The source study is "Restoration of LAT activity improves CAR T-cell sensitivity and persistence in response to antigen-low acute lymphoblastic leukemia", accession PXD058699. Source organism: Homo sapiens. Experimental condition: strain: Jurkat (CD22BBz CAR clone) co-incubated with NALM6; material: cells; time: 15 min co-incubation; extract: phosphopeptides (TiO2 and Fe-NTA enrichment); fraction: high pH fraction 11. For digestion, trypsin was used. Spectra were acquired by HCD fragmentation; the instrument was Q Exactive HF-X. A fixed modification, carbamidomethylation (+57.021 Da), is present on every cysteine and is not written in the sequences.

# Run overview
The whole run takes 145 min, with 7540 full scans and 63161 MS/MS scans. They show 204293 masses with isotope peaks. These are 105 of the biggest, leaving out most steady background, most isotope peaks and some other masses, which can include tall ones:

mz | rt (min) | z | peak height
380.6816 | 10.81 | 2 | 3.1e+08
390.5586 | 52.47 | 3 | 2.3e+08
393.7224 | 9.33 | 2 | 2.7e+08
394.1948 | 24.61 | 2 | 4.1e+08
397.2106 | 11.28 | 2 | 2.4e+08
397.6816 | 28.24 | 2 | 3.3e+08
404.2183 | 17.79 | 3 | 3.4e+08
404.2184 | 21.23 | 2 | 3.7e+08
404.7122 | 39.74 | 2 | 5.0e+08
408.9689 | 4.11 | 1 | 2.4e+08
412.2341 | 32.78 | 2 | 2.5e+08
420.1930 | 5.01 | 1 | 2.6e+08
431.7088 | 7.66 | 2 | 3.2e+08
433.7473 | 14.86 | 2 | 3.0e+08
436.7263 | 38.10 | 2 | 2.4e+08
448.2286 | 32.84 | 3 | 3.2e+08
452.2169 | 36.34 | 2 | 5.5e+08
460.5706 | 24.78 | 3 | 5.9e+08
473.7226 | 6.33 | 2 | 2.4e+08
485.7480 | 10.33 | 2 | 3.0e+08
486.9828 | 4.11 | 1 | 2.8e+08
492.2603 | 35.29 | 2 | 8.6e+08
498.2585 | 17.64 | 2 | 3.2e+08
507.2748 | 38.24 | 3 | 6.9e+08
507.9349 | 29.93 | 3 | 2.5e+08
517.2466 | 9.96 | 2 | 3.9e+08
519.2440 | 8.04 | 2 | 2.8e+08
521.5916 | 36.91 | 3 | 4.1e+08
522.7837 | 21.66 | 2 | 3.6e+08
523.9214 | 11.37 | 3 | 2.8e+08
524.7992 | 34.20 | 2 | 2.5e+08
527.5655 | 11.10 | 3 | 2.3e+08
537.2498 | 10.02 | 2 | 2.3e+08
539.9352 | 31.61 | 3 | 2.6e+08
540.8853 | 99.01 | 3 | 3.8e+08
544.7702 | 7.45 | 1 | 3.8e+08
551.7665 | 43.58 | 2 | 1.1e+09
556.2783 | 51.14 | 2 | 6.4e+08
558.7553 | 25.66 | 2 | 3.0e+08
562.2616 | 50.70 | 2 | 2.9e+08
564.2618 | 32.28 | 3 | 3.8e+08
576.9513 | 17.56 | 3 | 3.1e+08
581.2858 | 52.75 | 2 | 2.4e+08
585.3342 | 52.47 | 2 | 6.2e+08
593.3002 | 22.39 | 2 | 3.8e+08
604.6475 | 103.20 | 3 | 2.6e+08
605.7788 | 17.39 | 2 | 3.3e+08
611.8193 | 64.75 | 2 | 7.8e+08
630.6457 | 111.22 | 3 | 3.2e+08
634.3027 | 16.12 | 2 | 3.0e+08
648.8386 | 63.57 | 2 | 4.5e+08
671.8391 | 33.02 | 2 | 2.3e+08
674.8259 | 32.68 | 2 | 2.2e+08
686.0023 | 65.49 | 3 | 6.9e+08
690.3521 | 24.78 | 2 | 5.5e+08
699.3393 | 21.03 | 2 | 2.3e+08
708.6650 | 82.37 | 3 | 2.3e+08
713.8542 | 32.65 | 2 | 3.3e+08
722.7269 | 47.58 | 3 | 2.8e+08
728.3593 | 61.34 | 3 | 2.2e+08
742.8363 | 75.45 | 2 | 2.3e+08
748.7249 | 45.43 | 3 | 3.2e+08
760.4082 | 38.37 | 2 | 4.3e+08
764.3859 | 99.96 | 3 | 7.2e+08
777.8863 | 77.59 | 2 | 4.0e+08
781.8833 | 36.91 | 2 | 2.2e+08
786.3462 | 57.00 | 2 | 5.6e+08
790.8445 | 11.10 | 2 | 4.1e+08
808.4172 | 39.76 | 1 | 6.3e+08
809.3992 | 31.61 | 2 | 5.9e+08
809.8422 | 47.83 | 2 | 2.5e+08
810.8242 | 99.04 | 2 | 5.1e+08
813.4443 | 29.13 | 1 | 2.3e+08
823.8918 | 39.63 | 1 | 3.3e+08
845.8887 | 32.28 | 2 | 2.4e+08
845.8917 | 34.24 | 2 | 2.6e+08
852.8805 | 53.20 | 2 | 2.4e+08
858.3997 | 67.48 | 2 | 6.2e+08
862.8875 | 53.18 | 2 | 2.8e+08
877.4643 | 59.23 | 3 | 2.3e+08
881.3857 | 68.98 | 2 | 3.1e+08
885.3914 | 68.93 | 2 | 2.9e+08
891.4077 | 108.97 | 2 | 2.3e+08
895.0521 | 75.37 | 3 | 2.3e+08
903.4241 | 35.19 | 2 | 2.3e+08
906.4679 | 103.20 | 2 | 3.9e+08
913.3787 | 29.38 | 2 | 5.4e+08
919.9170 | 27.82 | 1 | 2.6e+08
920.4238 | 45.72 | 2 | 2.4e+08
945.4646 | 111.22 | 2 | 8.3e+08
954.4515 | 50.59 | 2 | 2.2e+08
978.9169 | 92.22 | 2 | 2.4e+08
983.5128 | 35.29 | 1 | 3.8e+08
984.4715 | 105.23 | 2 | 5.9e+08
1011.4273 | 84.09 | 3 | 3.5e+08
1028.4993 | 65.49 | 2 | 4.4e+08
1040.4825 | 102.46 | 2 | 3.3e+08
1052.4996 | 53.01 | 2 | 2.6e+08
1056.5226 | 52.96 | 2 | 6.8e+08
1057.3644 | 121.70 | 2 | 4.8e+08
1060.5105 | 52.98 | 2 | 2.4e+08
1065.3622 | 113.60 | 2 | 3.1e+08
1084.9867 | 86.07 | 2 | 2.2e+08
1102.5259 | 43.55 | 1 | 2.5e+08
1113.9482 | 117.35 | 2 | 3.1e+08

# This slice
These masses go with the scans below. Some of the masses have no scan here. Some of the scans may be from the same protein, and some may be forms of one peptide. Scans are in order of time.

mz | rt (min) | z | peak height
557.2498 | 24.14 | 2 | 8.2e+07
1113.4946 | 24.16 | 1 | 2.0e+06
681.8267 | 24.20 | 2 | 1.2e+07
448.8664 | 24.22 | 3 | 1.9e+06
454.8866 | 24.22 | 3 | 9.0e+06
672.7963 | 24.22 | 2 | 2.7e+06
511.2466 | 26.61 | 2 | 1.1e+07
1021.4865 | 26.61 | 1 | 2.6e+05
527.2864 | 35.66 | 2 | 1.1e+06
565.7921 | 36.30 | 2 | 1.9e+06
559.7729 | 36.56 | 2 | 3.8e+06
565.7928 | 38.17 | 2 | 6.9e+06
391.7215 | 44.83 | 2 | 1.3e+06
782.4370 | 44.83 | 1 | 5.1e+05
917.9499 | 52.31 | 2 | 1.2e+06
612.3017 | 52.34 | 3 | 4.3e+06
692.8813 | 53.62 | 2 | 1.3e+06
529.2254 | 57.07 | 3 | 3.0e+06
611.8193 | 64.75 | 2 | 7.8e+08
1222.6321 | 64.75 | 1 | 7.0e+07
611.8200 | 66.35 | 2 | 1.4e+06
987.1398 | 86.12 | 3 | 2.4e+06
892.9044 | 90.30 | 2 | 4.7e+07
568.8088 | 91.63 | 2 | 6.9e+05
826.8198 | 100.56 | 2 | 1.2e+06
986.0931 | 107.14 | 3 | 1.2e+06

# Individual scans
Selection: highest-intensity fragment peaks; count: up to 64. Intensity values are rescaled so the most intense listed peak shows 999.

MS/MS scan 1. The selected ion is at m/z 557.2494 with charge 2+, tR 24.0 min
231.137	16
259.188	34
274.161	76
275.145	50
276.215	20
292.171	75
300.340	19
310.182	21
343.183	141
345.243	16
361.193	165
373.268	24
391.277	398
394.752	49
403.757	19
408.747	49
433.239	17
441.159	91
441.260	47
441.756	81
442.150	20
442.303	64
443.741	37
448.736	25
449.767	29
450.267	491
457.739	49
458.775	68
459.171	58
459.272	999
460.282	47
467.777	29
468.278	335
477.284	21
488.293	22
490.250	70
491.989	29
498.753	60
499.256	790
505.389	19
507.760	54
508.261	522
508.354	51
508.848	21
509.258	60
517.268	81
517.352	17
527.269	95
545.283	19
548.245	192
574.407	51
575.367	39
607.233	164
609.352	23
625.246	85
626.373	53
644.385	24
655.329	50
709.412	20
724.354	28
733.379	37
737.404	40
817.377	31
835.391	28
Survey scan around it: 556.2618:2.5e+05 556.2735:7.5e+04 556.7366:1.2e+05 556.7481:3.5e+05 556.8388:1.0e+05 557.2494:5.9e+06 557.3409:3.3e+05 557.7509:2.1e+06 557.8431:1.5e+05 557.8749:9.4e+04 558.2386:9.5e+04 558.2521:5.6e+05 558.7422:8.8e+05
Proposed peptide: ER[Label:13C(6)]S[Phospho]PS[Phospho]PLR[Label:13C(6)]
How sure: high
Protein: Calcium-regulated heat-stable protein 1 (CARHSP1, Q9Y2V2)
Marked peaks:
  274.161 b2-H2O
  275.145 b2-NH3
  276.215 y2-H2O
  292.171 b2
  361.193 b3-H3PO4
  373.268 y3-H2O
  391.277 y3
  441.159 b3-H2O
  442.150 b3-NH3
  443.741 y7-H3PO4++
  459.171 b3
  508.261 precursor-H3PO4++
  548.245 precursor-H2O++
  625.246 b5-H3PO4
  655.329 y5
  724.354 y6-H3PO4
  835.391 b7-H3PO4

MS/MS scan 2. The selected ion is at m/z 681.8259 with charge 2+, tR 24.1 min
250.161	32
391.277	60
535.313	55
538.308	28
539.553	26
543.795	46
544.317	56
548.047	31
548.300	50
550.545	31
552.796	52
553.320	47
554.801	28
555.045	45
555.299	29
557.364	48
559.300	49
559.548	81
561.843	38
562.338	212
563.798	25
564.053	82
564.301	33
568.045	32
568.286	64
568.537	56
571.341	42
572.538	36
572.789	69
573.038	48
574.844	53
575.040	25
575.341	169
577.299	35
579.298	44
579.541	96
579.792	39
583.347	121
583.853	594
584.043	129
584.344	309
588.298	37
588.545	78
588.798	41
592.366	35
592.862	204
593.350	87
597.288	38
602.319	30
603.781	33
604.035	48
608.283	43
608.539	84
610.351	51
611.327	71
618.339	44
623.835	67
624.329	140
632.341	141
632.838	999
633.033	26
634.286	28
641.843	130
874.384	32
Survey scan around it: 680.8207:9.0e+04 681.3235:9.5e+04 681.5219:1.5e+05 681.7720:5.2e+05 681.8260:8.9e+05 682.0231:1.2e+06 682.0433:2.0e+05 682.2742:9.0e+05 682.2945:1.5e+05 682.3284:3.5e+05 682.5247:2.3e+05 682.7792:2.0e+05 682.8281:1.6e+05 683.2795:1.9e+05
Proposed peptide: SR[Label:13C(6)]ER[Label:13C(6)]S[Phospho]PS[Phospho]PLR[Label:13C(6)]
How sure: low
Protein: Calcium-regulated heat-stable protein 1 (CARHSP1, Q9Y2V2), if the peptide is right
Marked peaks:
  250.161 b2
  391.277 y3
  610.351 b5-H3PO4
  632.838 precursor-H3PO4++
  874.384 b7-H3PO4

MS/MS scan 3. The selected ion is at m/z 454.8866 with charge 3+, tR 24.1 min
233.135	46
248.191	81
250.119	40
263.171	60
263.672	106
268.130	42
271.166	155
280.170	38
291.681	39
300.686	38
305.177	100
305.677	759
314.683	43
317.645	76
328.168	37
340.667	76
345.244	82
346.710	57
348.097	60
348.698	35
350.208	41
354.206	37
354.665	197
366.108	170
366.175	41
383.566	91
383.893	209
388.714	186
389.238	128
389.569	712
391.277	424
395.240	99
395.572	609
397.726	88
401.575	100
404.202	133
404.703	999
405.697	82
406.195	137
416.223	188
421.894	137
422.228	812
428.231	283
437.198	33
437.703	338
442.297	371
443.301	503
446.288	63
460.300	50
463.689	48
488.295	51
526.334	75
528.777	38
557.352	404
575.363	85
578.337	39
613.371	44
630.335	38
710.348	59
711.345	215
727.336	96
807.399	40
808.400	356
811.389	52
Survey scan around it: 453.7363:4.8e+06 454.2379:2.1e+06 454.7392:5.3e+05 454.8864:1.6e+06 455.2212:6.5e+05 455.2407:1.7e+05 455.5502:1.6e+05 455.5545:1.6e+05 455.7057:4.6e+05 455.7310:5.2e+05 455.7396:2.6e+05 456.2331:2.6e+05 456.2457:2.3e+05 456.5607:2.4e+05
Proposed peptide: SR[Label:13C(6)]ER[Label:13C(6)]S[Phospho]PS[Phospho]PLR[Label:13C(6)]
How sure: low
Protein: Calcium-regulated heat-stable protein 1 (CARHSP1, Q9Y2V2), if the peptide is right
Marked peaks:
  233.135 b2-NH3
  271.166 b4++
  305.677 b5-H3PO4++
  328.168 y5++
  354.206 b6-H3PO4++
  354.665 b5++
  391.277 y3
  422.228 precursor-H3PO4+++
  437.703 b7-H3PO4++
  460.300 y4-H3PO4
  557.352 y5-H3PO4

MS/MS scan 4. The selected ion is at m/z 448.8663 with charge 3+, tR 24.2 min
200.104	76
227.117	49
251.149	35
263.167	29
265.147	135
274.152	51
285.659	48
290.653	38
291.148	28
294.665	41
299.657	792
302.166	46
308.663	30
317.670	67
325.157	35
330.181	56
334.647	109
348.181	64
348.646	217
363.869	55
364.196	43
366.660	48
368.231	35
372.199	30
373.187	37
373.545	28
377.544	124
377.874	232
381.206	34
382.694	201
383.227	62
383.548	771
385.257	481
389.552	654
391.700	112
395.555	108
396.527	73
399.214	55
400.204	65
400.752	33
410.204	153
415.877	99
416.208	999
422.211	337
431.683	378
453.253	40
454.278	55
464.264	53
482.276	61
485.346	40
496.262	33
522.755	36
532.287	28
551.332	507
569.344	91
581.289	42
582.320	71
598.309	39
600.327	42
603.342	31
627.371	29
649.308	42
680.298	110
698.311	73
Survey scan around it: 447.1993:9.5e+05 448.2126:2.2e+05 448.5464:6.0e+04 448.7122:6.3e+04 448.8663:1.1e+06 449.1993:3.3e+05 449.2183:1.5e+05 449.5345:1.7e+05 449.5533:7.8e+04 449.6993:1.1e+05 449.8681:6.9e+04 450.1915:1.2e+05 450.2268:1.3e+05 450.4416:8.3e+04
Proposed peptide: SRERS[Phospho]PS[Phospho]PLR
How sure: high
Protein: Calcium-regulated heat-stable protein 1 (CARHSP1, Q9Y2V2)
Marked peaks:
  227.117 b2-NH3
  265.147 b4++
  299.657 b5-H3PO4++
  325.157 y5++
  348.181 b6-H3PO4++
  348.646 b5++
  368.231 y3-NH3
  373.187 b3
  385.257 y3
  416.208 precursor-H3PO4+++
  431.683 b7-H3PO4++
  454.278 y4-H3PO4
  551.332 y5-H3PO4
  598.309 b5-H3PO4
  649.308 y5

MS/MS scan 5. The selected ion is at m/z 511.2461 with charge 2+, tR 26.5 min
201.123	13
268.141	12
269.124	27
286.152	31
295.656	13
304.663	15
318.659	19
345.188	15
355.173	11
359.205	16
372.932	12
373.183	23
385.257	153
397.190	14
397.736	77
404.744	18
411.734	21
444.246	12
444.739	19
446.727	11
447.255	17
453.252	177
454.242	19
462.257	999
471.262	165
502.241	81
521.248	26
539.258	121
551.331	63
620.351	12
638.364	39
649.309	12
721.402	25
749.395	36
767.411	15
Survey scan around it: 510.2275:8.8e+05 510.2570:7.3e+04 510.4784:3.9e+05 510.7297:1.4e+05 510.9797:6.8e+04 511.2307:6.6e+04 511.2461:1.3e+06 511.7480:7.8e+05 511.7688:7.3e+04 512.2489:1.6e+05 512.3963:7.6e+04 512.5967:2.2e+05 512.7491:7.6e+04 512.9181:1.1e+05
Proposed peptide: ERSPS[Phospho]PLR
How sure: high
Protein: Calcium-regulated heat-stable protein 1 (CARHSP1, Q9Y2V2)
Marked peaks:
  268.141 b2-H2O
  269.124 b2-NH3
  286.152 b2
  318.659 b6-H3PO4++
  345.188 a3
  355.173 b3-H2O
  373.183 b3
  385.257 y3
  397.736 y7-H3PO4++
  446.727 y7++
  462.257 precursor-H3PO4++
  502.241 precursor-H2O++
  539.258 b5-H3PO4
  551.331 y5-H3PO4
  638.364 y6-H3PO4
  649.309 y5
  749.395 b7-H3PO4

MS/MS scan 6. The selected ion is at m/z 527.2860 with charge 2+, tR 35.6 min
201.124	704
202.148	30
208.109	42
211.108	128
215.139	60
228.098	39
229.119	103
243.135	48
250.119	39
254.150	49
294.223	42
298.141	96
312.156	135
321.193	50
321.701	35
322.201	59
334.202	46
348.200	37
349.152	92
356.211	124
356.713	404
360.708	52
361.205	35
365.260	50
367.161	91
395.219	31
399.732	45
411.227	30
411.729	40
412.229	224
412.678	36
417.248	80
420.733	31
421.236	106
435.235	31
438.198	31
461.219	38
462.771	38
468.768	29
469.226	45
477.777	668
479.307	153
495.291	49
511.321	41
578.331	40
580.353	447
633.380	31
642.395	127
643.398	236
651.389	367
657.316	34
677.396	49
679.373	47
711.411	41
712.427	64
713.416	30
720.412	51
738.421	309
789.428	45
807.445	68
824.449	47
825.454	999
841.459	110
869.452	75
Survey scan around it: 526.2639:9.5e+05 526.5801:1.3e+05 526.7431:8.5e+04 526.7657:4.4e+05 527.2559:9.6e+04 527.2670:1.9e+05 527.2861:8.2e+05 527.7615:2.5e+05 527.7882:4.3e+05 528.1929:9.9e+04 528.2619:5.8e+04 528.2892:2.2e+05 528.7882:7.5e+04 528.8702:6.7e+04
Proposed peptide: EVSSATNALR[Label:13C(6)]
How sure: high
Protein: U1 small nuclear ribonucleoprotein A (SNRPA, P09012)
Marked peaks:
  201.124 a2
  211.108 b2-H2O
  229.119 b2
  294.223 y2
  298.141 b3-H2O
  360.708 y7-H2O++
  361.205 y7-NH3++
  365.260 y3
  479.307 y4
  580.353 y5
  633.380 y6-H2O
  651.389 y6
  720.412 y7-H2O
  738.421 y7
  807.445 y8-H2O
  825.454 y8

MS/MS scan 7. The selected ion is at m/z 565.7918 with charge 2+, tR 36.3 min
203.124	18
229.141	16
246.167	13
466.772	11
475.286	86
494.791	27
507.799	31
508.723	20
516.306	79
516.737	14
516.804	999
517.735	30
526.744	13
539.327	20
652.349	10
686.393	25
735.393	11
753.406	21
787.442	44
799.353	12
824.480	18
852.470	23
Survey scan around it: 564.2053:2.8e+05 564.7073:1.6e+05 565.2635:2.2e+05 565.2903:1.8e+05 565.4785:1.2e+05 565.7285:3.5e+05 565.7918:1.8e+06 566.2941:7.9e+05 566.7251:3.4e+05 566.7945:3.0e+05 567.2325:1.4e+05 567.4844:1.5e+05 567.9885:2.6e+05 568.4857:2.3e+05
Proposed peptide: T[Phospho]R[Label:13C(6)]TFSATVR[Label:13C(6)]
How sure: high
Protein: Calcium-regulated heat-stable protein 1 (CARHSP1, Q9Y2V2)
Marked peaks:
  246.167 b2-H3PO4
  466.772 y8-NH3++
  475.286 y8++
  516.804 precursor-H3PO4++
  539.327 y5
  652.349 b6-H3PO4
  686.393 y6
  753.406 b7-H3PO4
  787.442 y7
  852.470 b8-H3PO4

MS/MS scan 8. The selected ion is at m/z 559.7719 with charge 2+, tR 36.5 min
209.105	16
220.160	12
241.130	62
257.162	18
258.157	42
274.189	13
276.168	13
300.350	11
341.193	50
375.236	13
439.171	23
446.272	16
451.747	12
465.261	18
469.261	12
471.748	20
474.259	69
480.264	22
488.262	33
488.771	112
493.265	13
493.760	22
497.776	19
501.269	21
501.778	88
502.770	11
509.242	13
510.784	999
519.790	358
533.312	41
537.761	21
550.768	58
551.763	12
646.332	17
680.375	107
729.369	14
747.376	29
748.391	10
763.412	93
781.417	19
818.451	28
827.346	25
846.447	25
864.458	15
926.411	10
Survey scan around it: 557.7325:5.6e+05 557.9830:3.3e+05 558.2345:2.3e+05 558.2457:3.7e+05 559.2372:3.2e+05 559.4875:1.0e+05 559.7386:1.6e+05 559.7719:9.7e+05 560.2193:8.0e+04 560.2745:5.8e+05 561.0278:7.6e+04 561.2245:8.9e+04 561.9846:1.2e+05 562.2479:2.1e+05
Proposed peptide: TRT[Phospho]FSATVR
How sure: fairly high
Protein: Calcium-regulated heat-stable protein 1 (CARHSP1, Q9Y2V2)
Marked peaks:
  241.130 b2-NH3
  257.162 y2-NH3
  258.157 b2
  274.189 y2
  341.193 b3-H3PO4
  375.236 y3
  439.171 b3
  446.272 y4
  488.262 b4-H3PO4
  510.784 precursor-H3PO4++
  533.312 y5
  550.768 precursor-H2O++
  646.332 b6-H3PO4
  680.375 y6
  747.376 b7-H3PO4
  763.412 y7-H3PO4
  827.346 b7-H2O
  846.447 b8-H3PO4
  926.411 b8-H2O

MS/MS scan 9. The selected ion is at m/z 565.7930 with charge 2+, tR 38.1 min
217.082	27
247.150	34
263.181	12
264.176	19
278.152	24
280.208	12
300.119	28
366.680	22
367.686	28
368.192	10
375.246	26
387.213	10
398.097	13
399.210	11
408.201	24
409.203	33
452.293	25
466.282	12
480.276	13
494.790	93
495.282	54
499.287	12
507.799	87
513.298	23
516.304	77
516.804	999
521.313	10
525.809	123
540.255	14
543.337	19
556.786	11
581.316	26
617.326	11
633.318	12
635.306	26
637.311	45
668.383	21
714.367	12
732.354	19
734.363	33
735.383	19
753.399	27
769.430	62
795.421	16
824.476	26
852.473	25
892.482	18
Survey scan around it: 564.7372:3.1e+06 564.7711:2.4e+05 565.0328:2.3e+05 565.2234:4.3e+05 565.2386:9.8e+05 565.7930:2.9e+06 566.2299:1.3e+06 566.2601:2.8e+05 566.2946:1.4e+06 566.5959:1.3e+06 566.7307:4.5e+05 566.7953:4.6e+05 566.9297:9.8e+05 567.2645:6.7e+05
Proposed peptide: TR[Label:13C(6)]TFS[Phospho]ATVR[Label:13C(6)]
How sure: fairly high
Protein: Calcium-regulated heat-stable protein 1 (CARHSP1, Q9Y2V2)
Marked peaks:
  247.150 b2-NH3
  263.181 y2-NH3
  264.176 b2
  280.208 y2
  452.293 y4
  466.282 y8-H3PO4++
  516.804 precursor-H3PO4++
  521.313 y5-H3PO4
  556.786 precursor-H2O++
  581.316 b5-H3PO4
  668.383 y6-H3PO4
  753.399 b7-H3PO4
  769.430 y7-H3PO4
  852.473 b8-H3PO4

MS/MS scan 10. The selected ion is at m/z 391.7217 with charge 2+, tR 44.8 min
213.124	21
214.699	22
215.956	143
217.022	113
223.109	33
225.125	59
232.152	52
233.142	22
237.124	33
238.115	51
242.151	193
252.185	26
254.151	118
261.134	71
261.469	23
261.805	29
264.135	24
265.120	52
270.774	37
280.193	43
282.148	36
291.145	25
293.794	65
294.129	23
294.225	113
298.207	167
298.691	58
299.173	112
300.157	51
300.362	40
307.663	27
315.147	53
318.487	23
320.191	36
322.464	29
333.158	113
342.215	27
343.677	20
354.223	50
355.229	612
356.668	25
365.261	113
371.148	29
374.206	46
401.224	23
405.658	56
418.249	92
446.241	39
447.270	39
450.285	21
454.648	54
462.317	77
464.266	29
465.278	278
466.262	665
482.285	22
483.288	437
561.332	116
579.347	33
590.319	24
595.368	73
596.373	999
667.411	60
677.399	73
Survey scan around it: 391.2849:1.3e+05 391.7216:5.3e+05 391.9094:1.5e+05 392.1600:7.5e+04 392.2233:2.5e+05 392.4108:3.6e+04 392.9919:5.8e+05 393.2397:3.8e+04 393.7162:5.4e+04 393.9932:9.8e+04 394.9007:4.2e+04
Proposed peptide: DALQGFK[Label:2H(4)]
How sure: high
Protein: U1 small nuclear ribonucleoprotein A (SNRPA, P09012) (or a close relative)
Marked peaks:
  242.151 y4++
  282.148 b3-H2O
  298.207 y2
  298.691 y5++
  299.173 internal-LQG
  300.157 b3
  333.158 internal-QGF
  355.229 y3
  446.241 internal-LQGF
  465.278 y4-H2O
  466.262 y4-NH3
  483.288 y4
  579.347 y5-NH3
  596.373 y5
  667.411 y6

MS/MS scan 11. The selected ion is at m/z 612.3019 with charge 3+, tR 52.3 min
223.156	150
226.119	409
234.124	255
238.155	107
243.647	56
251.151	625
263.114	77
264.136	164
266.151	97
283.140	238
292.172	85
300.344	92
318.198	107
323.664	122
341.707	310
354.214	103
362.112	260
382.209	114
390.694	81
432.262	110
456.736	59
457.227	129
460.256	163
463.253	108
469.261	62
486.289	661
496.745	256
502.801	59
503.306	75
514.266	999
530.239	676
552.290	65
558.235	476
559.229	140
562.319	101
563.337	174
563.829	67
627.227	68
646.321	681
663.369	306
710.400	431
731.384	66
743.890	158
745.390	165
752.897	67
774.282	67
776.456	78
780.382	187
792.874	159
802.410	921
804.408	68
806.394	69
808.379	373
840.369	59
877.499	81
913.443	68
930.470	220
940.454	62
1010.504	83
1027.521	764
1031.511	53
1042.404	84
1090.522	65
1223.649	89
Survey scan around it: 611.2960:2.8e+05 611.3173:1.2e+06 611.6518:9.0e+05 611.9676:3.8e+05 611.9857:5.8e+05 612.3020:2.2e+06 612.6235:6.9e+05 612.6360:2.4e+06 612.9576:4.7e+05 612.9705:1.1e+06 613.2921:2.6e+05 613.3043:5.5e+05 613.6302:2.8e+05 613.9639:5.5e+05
Proposed peptide: LHPPS[Phospho]PVPQGVCPAHR[Label:13C(6)]
How sure: high
Protein: E3 ubiquitin-protein ligase TRIM11 (TRIM11, Q96F44)
Marked peaks:
  223.156 a2
  226.119 internal-PQ
  243.647 y4++
  251.151 b2
  283.140 internal-PQG
  318.198 y2
  323.664 y5++
  362.112 internal-PPS[Phospho]
  382.209 internal-VPQG
  457.227 y8-NH3++
  469.261 y4-NH3
  486.289 y4
  514.266 y9++
  558.235 internal-PPS[Phospho]PV
  646.321 y5
  710.400 b7-H3PO4
  743.890 y14-H3PO4++
  745.390 y6
  780.382 a7
  792.874 y14++
  802.410 y7
  808.379 b7
  913.443 y8-NH3
  930.470 y8
  1010.504 y9-NH3
  1027.521 y9
  1090.522 b10
  1223.649 y11

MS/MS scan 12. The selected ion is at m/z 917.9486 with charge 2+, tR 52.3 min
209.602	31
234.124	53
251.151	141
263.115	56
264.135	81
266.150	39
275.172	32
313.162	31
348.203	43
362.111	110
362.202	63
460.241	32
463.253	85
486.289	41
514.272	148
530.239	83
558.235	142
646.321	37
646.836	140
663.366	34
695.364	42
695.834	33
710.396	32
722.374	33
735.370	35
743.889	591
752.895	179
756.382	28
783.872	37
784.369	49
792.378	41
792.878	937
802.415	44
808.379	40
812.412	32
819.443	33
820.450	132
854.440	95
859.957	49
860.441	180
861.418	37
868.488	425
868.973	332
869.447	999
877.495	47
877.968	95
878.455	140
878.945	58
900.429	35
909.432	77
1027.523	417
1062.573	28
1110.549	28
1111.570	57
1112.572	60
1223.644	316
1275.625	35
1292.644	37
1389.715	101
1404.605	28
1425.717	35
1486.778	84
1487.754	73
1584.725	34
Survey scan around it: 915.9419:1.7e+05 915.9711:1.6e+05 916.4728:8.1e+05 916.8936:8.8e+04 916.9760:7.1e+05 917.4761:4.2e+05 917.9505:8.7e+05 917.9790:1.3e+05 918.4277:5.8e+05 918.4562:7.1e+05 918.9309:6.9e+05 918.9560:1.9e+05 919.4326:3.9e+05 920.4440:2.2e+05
Same neutral mass as scan 11, in a different charge state and at about the same time. Shared peaks include scan 11's b2, b7, y4, y5, y7, y9, y11 and y14++.
Proposed peptide: LHPPS[Phospho]PVPQGVCPAHR[Label:13C(6)]
How sure: high
Protein: E3 ubiquitin-protein ligase TRIM11 (TRIM11, Q96F44)
Marked peaks:
  251.151 b2
  348.203 b3
  362.111 internal-PPS[Phospho]
  486.289 y4
  558.235 internal-PPS[Phospho]PV
  646.321 y5
  646.836 y12-H3PO4++
  695.364 y13-H3PO4++
  710.396 b7-H3PO4
  743.889 y14-H3PO4++
  783.872 y14-H2O++
  784.369 y14-NH3++
  792.878 y14++
  802.415 y7
  808.379 b7
  812.412 y15-H3PO4++
  909.432 precursor-NH3++
  1027.523 y9
  1223.644 y11
  1389.715 y13-H3PO4
  1486.778 y14-H3PO4

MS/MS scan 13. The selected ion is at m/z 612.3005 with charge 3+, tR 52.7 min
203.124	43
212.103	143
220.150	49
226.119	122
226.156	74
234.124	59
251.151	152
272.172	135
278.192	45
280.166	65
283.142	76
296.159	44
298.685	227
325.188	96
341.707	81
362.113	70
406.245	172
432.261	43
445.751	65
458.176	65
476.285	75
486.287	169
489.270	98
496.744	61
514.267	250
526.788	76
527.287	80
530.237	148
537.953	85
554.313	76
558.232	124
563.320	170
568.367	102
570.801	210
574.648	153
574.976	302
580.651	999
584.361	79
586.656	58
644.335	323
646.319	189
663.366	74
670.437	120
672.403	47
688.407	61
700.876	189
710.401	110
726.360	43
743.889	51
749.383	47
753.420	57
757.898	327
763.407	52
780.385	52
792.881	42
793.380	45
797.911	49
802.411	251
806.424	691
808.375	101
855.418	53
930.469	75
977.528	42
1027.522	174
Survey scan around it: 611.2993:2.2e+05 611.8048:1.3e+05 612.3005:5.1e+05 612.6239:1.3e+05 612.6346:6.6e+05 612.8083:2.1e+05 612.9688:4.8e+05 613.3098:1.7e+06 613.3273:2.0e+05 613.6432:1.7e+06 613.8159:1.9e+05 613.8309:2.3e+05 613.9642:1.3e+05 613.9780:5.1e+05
Same neutral mass as scan 12, at another charge and at about the same time. Recurring here: scan 12's b2, b7, y4, y5, y7, y9 and y14++.
Proposed peptide: LHPPS[Phospho]PVPQGVCPAHR[Label:13C(6)]
How sure: fairly high
Protein: E3 ubiquitin-protein ligase TRIM11 (TRIM11, Q96F44)
Marked peaks:
  251.151 b2
  486.287 y4
  514.267 y9++
  646.319 y5
  710.401 b7-H3PO4
  743.889 y14-H3PO4++
  780.385 a7
  792.881 y14++
  793.380 y14++ iso1
  802.411 y7
  808.375 b7
  930.469 y8
  1027.522 y9

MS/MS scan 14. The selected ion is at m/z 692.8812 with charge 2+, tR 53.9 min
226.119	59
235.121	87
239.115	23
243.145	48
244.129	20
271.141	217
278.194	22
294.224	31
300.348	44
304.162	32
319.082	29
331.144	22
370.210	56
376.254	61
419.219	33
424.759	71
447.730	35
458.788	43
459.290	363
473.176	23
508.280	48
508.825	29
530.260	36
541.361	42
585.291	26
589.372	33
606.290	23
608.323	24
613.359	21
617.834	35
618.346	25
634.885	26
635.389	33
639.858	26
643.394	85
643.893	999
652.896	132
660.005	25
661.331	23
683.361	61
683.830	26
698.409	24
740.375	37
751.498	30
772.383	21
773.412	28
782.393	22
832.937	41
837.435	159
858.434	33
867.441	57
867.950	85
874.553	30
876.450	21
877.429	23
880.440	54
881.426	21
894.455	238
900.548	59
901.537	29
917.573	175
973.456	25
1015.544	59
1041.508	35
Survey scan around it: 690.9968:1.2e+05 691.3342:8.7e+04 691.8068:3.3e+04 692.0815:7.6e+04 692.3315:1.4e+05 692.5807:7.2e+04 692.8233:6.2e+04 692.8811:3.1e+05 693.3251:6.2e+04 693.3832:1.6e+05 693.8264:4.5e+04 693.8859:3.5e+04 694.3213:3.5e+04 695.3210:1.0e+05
Proposed peptide: GNVVPS[Phospho]PLPTR[Label:13C(6)]R[Label:13C(6)]
How sure: very low
Protein: Calcium-regulated heat-stable protein 1 (CARHSP1, Q9Y2V2), if the peptide is right
Marked peaks:
  243.145 a3
  271.141 b3
  370.210 b4
  376.254 y6++
  459.290 y8-H3PO4++
  508.280 y8++
  508.825 y9-H3PO4++
  541.361 y4
  643.893 precursor-H3PO4++
  751.498 y6
  917.573 y8-H3PO4
  1015.544 y8

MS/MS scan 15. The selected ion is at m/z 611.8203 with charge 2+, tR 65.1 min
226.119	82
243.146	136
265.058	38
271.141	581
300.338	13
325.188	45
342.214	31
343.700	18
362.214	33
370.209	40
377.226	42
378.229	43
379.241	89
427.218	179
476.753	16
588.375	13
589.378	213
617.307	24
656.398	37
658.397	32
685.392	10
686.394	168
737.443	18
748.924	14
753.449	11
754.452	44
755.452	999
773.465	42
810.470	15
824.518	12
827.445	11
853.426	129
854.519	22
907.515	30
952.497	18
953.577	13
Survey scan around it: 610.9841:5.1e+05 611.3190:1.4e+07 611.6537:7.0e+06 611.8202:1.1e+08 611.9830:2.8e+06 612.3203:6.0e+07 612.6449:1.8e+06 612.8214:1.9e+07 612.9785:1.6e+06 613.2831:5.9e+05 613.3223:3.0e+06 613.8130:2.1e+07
Proposed peptide: GNVVPS[Phospho]PLPTR[Label:13C(6)]
How sure: high
Protein: Calcium-regulated heat-stable protein 1 (CARHSP1, Q9Y2V2)
Marked peaks:
  243.146 a3
  265.058 internal-PS[Phospho]
  271.141 b3
  342.214 a4
  362.214 y3-NH3
  370.209 b4
  378.229 y7-H3PO4++
  379.241 y3
  427.218 y7++
  476.753 y8++
  589.378 y5
  658.397 y6-H3PO4
  755.452 y7-H3PO4
  853.426 y7
  854.519 y8-H3PO4
  952.497 y8

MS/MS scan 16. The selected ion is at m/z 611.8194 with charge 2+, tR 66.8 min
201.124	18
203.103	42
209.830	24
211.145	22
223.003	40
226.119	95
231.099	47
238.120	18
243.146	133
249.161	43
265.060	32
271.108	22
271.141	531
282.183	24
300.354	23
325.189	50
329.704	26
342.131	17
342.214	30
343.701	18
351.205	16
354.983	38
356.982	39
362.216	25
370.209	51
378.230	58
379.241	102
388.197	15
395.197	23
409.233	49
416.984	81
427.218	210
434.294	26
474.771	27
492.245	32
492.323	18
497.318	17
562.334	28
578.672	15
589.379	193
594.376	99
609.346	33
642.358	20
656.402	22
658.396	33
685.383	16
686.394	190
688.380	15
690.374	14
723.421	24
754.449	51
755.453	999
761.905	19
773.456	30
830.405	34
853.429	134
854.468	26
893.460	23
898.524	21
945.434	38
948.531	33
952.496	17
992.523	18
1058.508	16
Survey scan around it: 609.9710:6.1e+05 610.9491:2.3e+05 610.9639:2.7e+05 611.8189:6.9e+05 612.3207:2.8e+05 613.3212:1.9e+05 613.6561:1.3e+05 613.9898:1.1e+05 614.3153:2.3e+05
The same precursor as scan 15, but 2 min later. Recurring here: scan 15's b3, b4, y3, y5, y7, y7++ and y8.
Proposed peptide: GNVVPS[Phospho]PLPTR[Label:13C(6)]
How sure: high
Protein: Calcium-regulated heat-stable protein 1 (CARHSP1, Q9Y2V2)
Marked peaks:
  211.145 internal-PL
  243.146 a3
  265.060 internal-PS[Phospho]
  271.141 b3
  329.704 y6-H3PO4++
  342.214 a4
  362.216 y3-NH3
  370.209 b4
  378.230 y7-H3PO4++
  379.241 y3
  427.218 y7++
  492.323 y4
  589.379 y5
  658.396 y6-H3PO4
  755.453 y7-H3PO4
  853.429 y7
  952.496 y8

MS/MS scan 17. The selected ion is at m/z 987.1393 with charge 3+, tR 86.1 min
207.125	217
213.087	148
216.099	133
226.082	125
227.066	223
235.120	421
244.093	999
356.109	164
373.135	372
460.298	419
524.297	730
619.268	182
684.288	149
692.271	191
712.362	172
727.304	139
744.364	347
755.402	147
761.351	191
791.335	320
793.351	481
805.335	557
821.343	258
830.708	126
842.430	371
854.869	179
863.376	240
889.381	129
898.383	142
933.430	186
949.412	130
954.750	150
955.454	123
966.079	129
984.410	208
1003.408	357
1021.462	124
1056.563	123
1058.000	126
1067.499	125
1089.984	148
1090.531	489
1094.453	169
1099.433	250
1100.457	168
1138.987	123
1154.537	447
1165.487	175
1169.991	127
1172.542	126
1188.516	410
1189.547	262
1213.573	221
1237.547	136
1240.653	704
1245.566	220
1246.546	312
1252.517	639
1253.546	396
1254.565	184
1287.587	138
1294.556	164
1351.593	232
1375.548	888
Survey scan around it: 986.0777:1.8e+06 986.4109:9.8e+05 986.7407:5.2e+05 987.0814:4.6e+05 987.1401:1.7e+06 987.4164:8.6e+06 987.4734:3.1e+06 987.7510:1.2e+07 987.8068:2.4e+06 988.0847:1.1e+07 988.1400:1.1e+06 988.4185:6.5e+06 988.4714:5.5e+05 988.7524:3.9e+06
Proposed peptide: SQS[Phospho]LPHSATVTLGGTSDPSTLSSSALSER[Label:13C(6)]
How sure: very low
Lower-ranked matches: S[Phospho]QSLPHSATVTLGGTSDPSTLSSSALSER[Label:13C(6)] - very low; SQSLPHS[Phospho]ATVTLGGTSDPSTLSSSALSER[Label:13C(6)] - very low
Protein: TBC1 domain family member 22A (TBC1D22A, Q8WUA7), if the peptide is right
Marked peaks (first sequence):
  216.099 b2
  755.402 y7
  842.430 y8
  1056.563 y10
  1240.653 y12

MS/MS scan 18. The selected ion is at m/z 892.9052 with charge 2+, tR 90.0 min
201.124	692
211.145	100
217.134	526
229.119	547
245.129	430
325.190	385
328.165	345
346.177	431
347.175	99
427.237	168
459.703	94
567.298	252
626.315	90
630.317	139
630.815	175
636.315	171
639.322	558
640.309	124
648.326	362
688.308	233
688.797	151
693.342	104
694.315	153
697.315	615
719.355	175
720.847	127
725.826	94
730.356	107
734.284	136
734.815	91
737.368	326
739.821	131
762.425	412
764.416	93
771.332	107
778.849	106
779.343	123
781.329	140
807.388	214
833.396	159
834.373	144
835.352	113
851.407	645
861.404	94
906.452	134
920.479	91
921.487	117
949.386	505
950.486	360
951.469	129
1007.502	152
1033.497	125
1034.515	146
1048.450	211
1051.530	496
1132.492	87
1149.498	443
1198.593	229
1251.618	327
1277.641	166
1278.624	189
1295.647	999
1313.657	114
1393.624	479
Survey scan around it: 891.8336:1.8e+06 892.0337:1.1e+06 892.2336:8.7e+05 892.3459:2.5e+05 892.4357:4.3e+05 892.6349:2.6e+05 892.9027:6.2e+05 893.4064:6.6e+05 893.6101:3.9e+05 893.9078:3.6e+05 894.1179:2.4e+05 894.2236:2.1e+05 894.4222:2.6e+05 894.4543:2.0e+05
Proposed peptide: DLYPFTVNT[Phospho]SNQGSR[Label:13C(6)]
How sure: medium
Lower-ranked matches: DLYPFTVNTS[Phospho]NQGSR[Label:13C(6)] - very low
Protein: Dedicator of cytokinesis protein 10 (DOCK10, Q96BY6)
Marked peaks (first sequence):
  201.124 a2
  217.134 internal-PF-CO
  229.119 b2
  245.129 internal-PF
  325.190 y3
  328.165 internal-PFT-H2O
  346.177 internal-PFT
  567.298 y5
  636.315 b5
  648.326 y12-H3PO4++
  688.308 y12-H2O++
  688.797 y12-NH3++
  697.315 y12++
  737.368 y7-H3PO4
  778.849 y13++
  835.352 y7
  851.407 y8-H3PO4
  949.386 y8
  950.486 y9-H3PO4
  1033.497 b9-H3PO4
  1048.450 y9
  1051.530 y10-H3PO4
  1132.492 y10-NH3
  1149.498 y10
  1198.593 y11-H3PO4
  1295.647 y12-H3PO4
  1393.624 y12

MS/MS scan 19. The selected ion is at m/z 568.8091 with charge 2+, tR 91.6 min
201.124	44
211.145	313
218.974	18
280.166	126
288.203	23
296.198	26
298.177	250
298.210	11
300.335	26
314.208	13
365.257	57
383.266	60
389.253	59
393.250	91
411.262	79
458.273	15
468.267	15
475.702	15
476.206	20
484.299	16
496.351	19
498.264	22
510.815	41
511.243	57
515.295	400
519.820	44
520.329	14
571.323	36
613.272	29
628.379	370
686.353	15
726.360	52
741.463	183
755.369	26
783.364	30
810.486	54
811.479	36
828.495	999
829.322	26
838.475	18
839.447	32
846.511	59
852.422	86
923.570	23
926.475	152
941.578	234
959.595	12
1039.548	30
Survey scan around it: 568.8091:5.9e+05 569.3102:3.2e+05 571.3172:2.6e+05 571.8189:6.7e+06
Proposed peptide: PLSLIGS[Phospho]TLR
How sure: high
Protein: Dedicator of cytokinesis protein 10 (DOCK10, Q96BY6)
Marked peaks:
  201.124 internal-LS
  211.145 b2
  280.166 b3-H2O
  288.203 y2
  296.198 internal-LSL-H2O
  298.177 b3
  314.208 internal-LSL
  383.266 a4
  389.253 y3
  393.250 b4-H2O
  411.262 b4
  458.273 y4-H3PO4
  515.295 y5-H3PO4
  519.820 precursor-H3PO4++
  613.272 y5
  628.379 y6-H3PO4
  726.360 y6
  741.463 y7-H3PO4
  828.495 y8-H3PO4
  839.447 y7
  926.475 y8
  941.578 y9-H3PO4
  1039.548 y9

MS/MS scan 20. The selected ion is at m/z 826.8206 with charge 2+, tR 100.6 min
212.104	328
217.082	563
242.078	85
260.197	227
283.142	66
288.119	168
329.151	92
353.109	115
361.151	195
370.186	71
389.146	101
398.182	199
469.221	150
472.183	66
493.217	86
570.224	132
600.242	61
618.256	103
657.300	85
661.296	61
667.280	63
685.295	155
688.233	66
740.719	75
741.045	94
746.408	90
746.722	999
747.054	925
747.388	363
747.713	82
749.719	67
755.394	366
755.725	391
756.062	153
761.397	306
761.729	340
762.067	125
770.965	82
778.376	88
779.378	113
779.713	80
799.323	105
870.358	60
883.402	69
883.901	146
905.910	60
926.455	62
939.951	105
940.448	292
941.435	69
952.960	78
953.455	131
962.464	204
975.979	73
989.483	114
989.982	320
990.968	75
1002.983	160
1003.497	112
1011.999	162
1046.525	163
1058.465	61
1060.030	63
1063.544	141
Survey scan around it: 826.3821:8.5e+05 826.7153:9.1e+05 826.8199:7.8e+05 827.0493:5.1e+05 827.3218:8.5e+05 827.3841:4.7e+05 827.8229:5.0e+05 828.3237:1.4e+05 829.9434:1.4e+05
Proposed peptide: SEAPNWATQDS[Phospho]GFY
How sure: medium
Lower-ranked matches: SEAPNWAT[Phospho]QDSGFY - very low
Protein: Eukaryotic translation initiation factor 3 subunit E (EIF3E, P60228)
Marked peaks (first sequence):
  217.082 b2
  288.119 b3
  329.151 y2
  570.224 y5-H3PO4
  657.300 a6
  667.280 b6-H2O
  685.295 b6
  799.323 y7-H3PO4
  870.358 y8-H3PO4

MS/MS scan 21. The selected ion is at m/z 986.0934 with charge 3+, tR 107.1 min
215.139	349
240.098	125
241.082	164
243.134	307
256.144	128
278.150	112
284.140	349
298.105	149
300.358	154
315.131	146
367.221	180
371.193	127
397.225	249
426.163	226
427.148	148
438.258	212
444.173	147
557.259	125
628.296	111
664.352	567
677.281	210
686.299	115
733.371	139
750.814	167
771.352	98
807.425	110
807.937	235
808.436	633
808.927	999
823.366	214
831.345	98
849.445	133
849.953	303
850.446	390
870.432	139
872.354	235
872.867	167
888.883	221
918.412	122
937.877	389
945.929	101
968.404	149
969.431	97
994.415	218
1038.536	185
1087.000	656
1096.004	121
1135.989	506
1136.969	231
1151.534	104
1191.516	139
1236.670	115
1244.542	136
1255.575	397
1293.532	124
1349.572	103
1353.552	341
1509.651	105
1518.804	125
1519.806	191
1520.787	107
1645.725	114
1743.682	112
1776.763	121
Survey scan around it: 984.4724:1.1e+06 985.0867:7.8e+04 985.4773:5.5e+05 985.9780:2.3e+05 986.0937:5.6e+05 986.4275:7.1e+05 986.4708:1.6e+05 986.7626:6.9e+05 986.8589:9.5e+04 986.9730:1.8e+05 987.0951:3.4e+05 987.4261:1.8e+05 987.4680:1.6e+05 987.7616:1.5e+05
Proposed peptide: LEQGEEPWIMGGEFPCQHS[Phospho]PEAWR[Label:13C(6)]
How sure: high
Protein: RB-associated KRAB zinc finger protein (RBAK, Q9NYW8)
Marked peaks:
  215.139 a2
  243.134 b2
  256.144 internal-PW-CO
  284.140 internal-PW
  315.131 internal-EQG
  367.221 y2
  371.193 b3
  397.225 internal-PWI
  438.258 y3
  444.173 internal-EQGE
  557.259 b5
  628.296 y10-H3PO4++
  664.352 y5
  677.281 y10++
  686.299 b6
  733.371 y6-H3PO4
  750.814 y11++
  823.366 y14-H3PO4++
  831.345 y6
  870.432 y7-H3PO4
  872.354 y14++
  888.883 y15-H3PO4++
  937.877 y15++
  968.404 y7
  969.431 b8
  994.415 y16++
  1087.000 y18-H3PO4++
  1135.989 y18++
  1151.534 y19-H3PO4++
  1191.516 y19-H2O++
  1244.542 y21-H3PO4++
  1255.575 y10-H3PO4
  1293.532 y21++
  1353.552 y10
  1645.725 y14-H3PO4
  1743.682 y14
  1776.763 y15-H3PO4

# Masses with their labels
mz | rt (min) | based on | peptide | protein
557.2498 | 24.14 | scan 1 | ER[Label:13C(6)]S[Phospho]PS[Phospho]PLR[Label:13C(6)] | CARHSP1
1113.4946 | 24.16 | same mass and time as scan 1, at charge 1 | ER[Label:13C(6)]S[Phospho]PS[Phospho]PLR[Label:13C(6)] | CARHSP1
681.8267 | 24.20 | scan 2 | SR[Label:13C(6)]ER[Label:13C(6)]S[Phospho]PS[Phospho]PLR[Label:13C(6)] (only a guess) | CARHSP1, if the peptide is right
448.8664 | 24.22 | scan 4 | SRERS[Phospho]PS[Phospho]PLR | CARHSP1
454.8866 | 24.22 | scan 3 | SR[Label:13C(6)]ER[Label:13C(6)]S[Phospho]PS[Phospho]PLR[Label:13C(6)] (uncertain) | CARHSP1, if the peptide is right
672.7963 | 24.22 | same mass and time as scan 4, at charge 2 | SRERS[Phospho]PS[Phospho]PLR | CARHSP1
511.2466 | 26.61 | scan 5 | ERSPS[Phospho]PLR | CARHSP1
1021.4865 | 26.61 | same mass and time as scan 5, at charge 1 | ERSPS[Phospho]PLR | CARHSP1
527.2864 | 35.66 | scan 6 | EVSSATNALR[Label:13C(6)] | SNRPA
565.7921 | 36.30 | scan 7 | T[Phospho]R[Label:13C(6)]TFSATVR[Label:13C(6)] | CARHSP1
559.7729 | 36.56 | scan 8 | TRT[Phospho]FSATVR | CARHSP1
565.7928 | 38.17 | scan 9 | TR[Label:13C(6)]TFS[Phospho]ATVR[Label:13C(6)] | CARHSP1
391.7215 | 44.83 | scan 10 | DALQGFK[Label:2H(4)] | SNRPA (or a close relative)
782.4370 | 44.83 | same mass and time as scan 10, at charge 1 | DALQGFK[Label:2H(4)] | SNRPA (or a close relative)
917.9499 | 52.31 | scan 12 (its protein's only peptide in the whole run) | LHPPS[Phospho]PVPQGVCPAHR[Label:13C(6)] | TRIM11 (rests on one peptide)
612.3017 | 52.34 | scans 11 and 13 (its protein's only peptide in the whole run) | LHPPS[Phospho]PVPQGVCPAHR[Label:13C(6)] | TRIM11 (rests on one peptide)
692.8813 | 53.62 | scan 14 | GNVVPS[Phospho]PLPTR[Label:13C(6)]R[Label:13C(6)] (only a guess) | CARHSP1, if the peptide is right
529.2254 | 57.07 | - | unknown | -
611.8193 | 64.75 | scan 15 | GNVVPS[Phospho]PLPTR[Label:13C(6)] | CARHSP1
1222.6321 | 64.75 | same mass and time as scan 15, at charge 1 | GNVVPS[Phospho]PLPTR[Label:13C(6)] | CARHSP1
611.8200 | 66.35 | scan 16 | GNVVPS[Phospho]PLPTR[Label:13C(6)] | CARHSP1
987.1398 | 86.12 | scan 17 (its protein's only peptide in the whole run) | SQS[Phospho]LPHSATVTLGGTSDPSTLSSSALSER[Label:13C(6)] (only a guess) | TBC1D22A, if the peptide is right (rests on one peptide)
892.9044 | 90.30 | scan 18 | DLYPFTVNT[Phospho]SNQGSR[Label:13C(6)] (site uncertain) | DOCK10
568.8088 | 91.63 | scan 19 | PLSLIGS[Phospho]TLR | DOCK10
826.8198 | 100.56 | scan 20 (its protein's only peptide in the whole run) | SEAPNWATQDS[Phospho]GFY (site uncertain) | EIF3E (rests on one peptide)
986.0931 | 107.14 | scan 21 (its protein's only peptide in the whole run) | LEQGEEPWIMGGEFPCQHS[Phospho]PEAWR[Label:13C(6)] | RBAK (rests on one peptide)

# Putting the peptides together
- Scans 1, 4, 5, 7, 8, 9, 15 and 16: 4 peptides of Calcium-regulated heat-stable protein 1 (CARHSP1, Q9Y2V2). These scans cover residues 26-46 and 48-56 of its 147 residues. Scans 2, 3 and 14 may belong here too.
- Scans 6 and 10: 2 peptides of U1 small nuclear ribonucleoprotein A (SNRPA, P09012). These scans cover residues 61-70 and 262-268 of its 282 residues. 1 of the peptides could also come from a close relative.
- Scans 18 and 19: 2 peptides of Dedicator of cytokinesis protein 10 (DOCK10, Q96BY6). These scans cover residues 1223-1237 and 1316-1325 of its 2186 residues.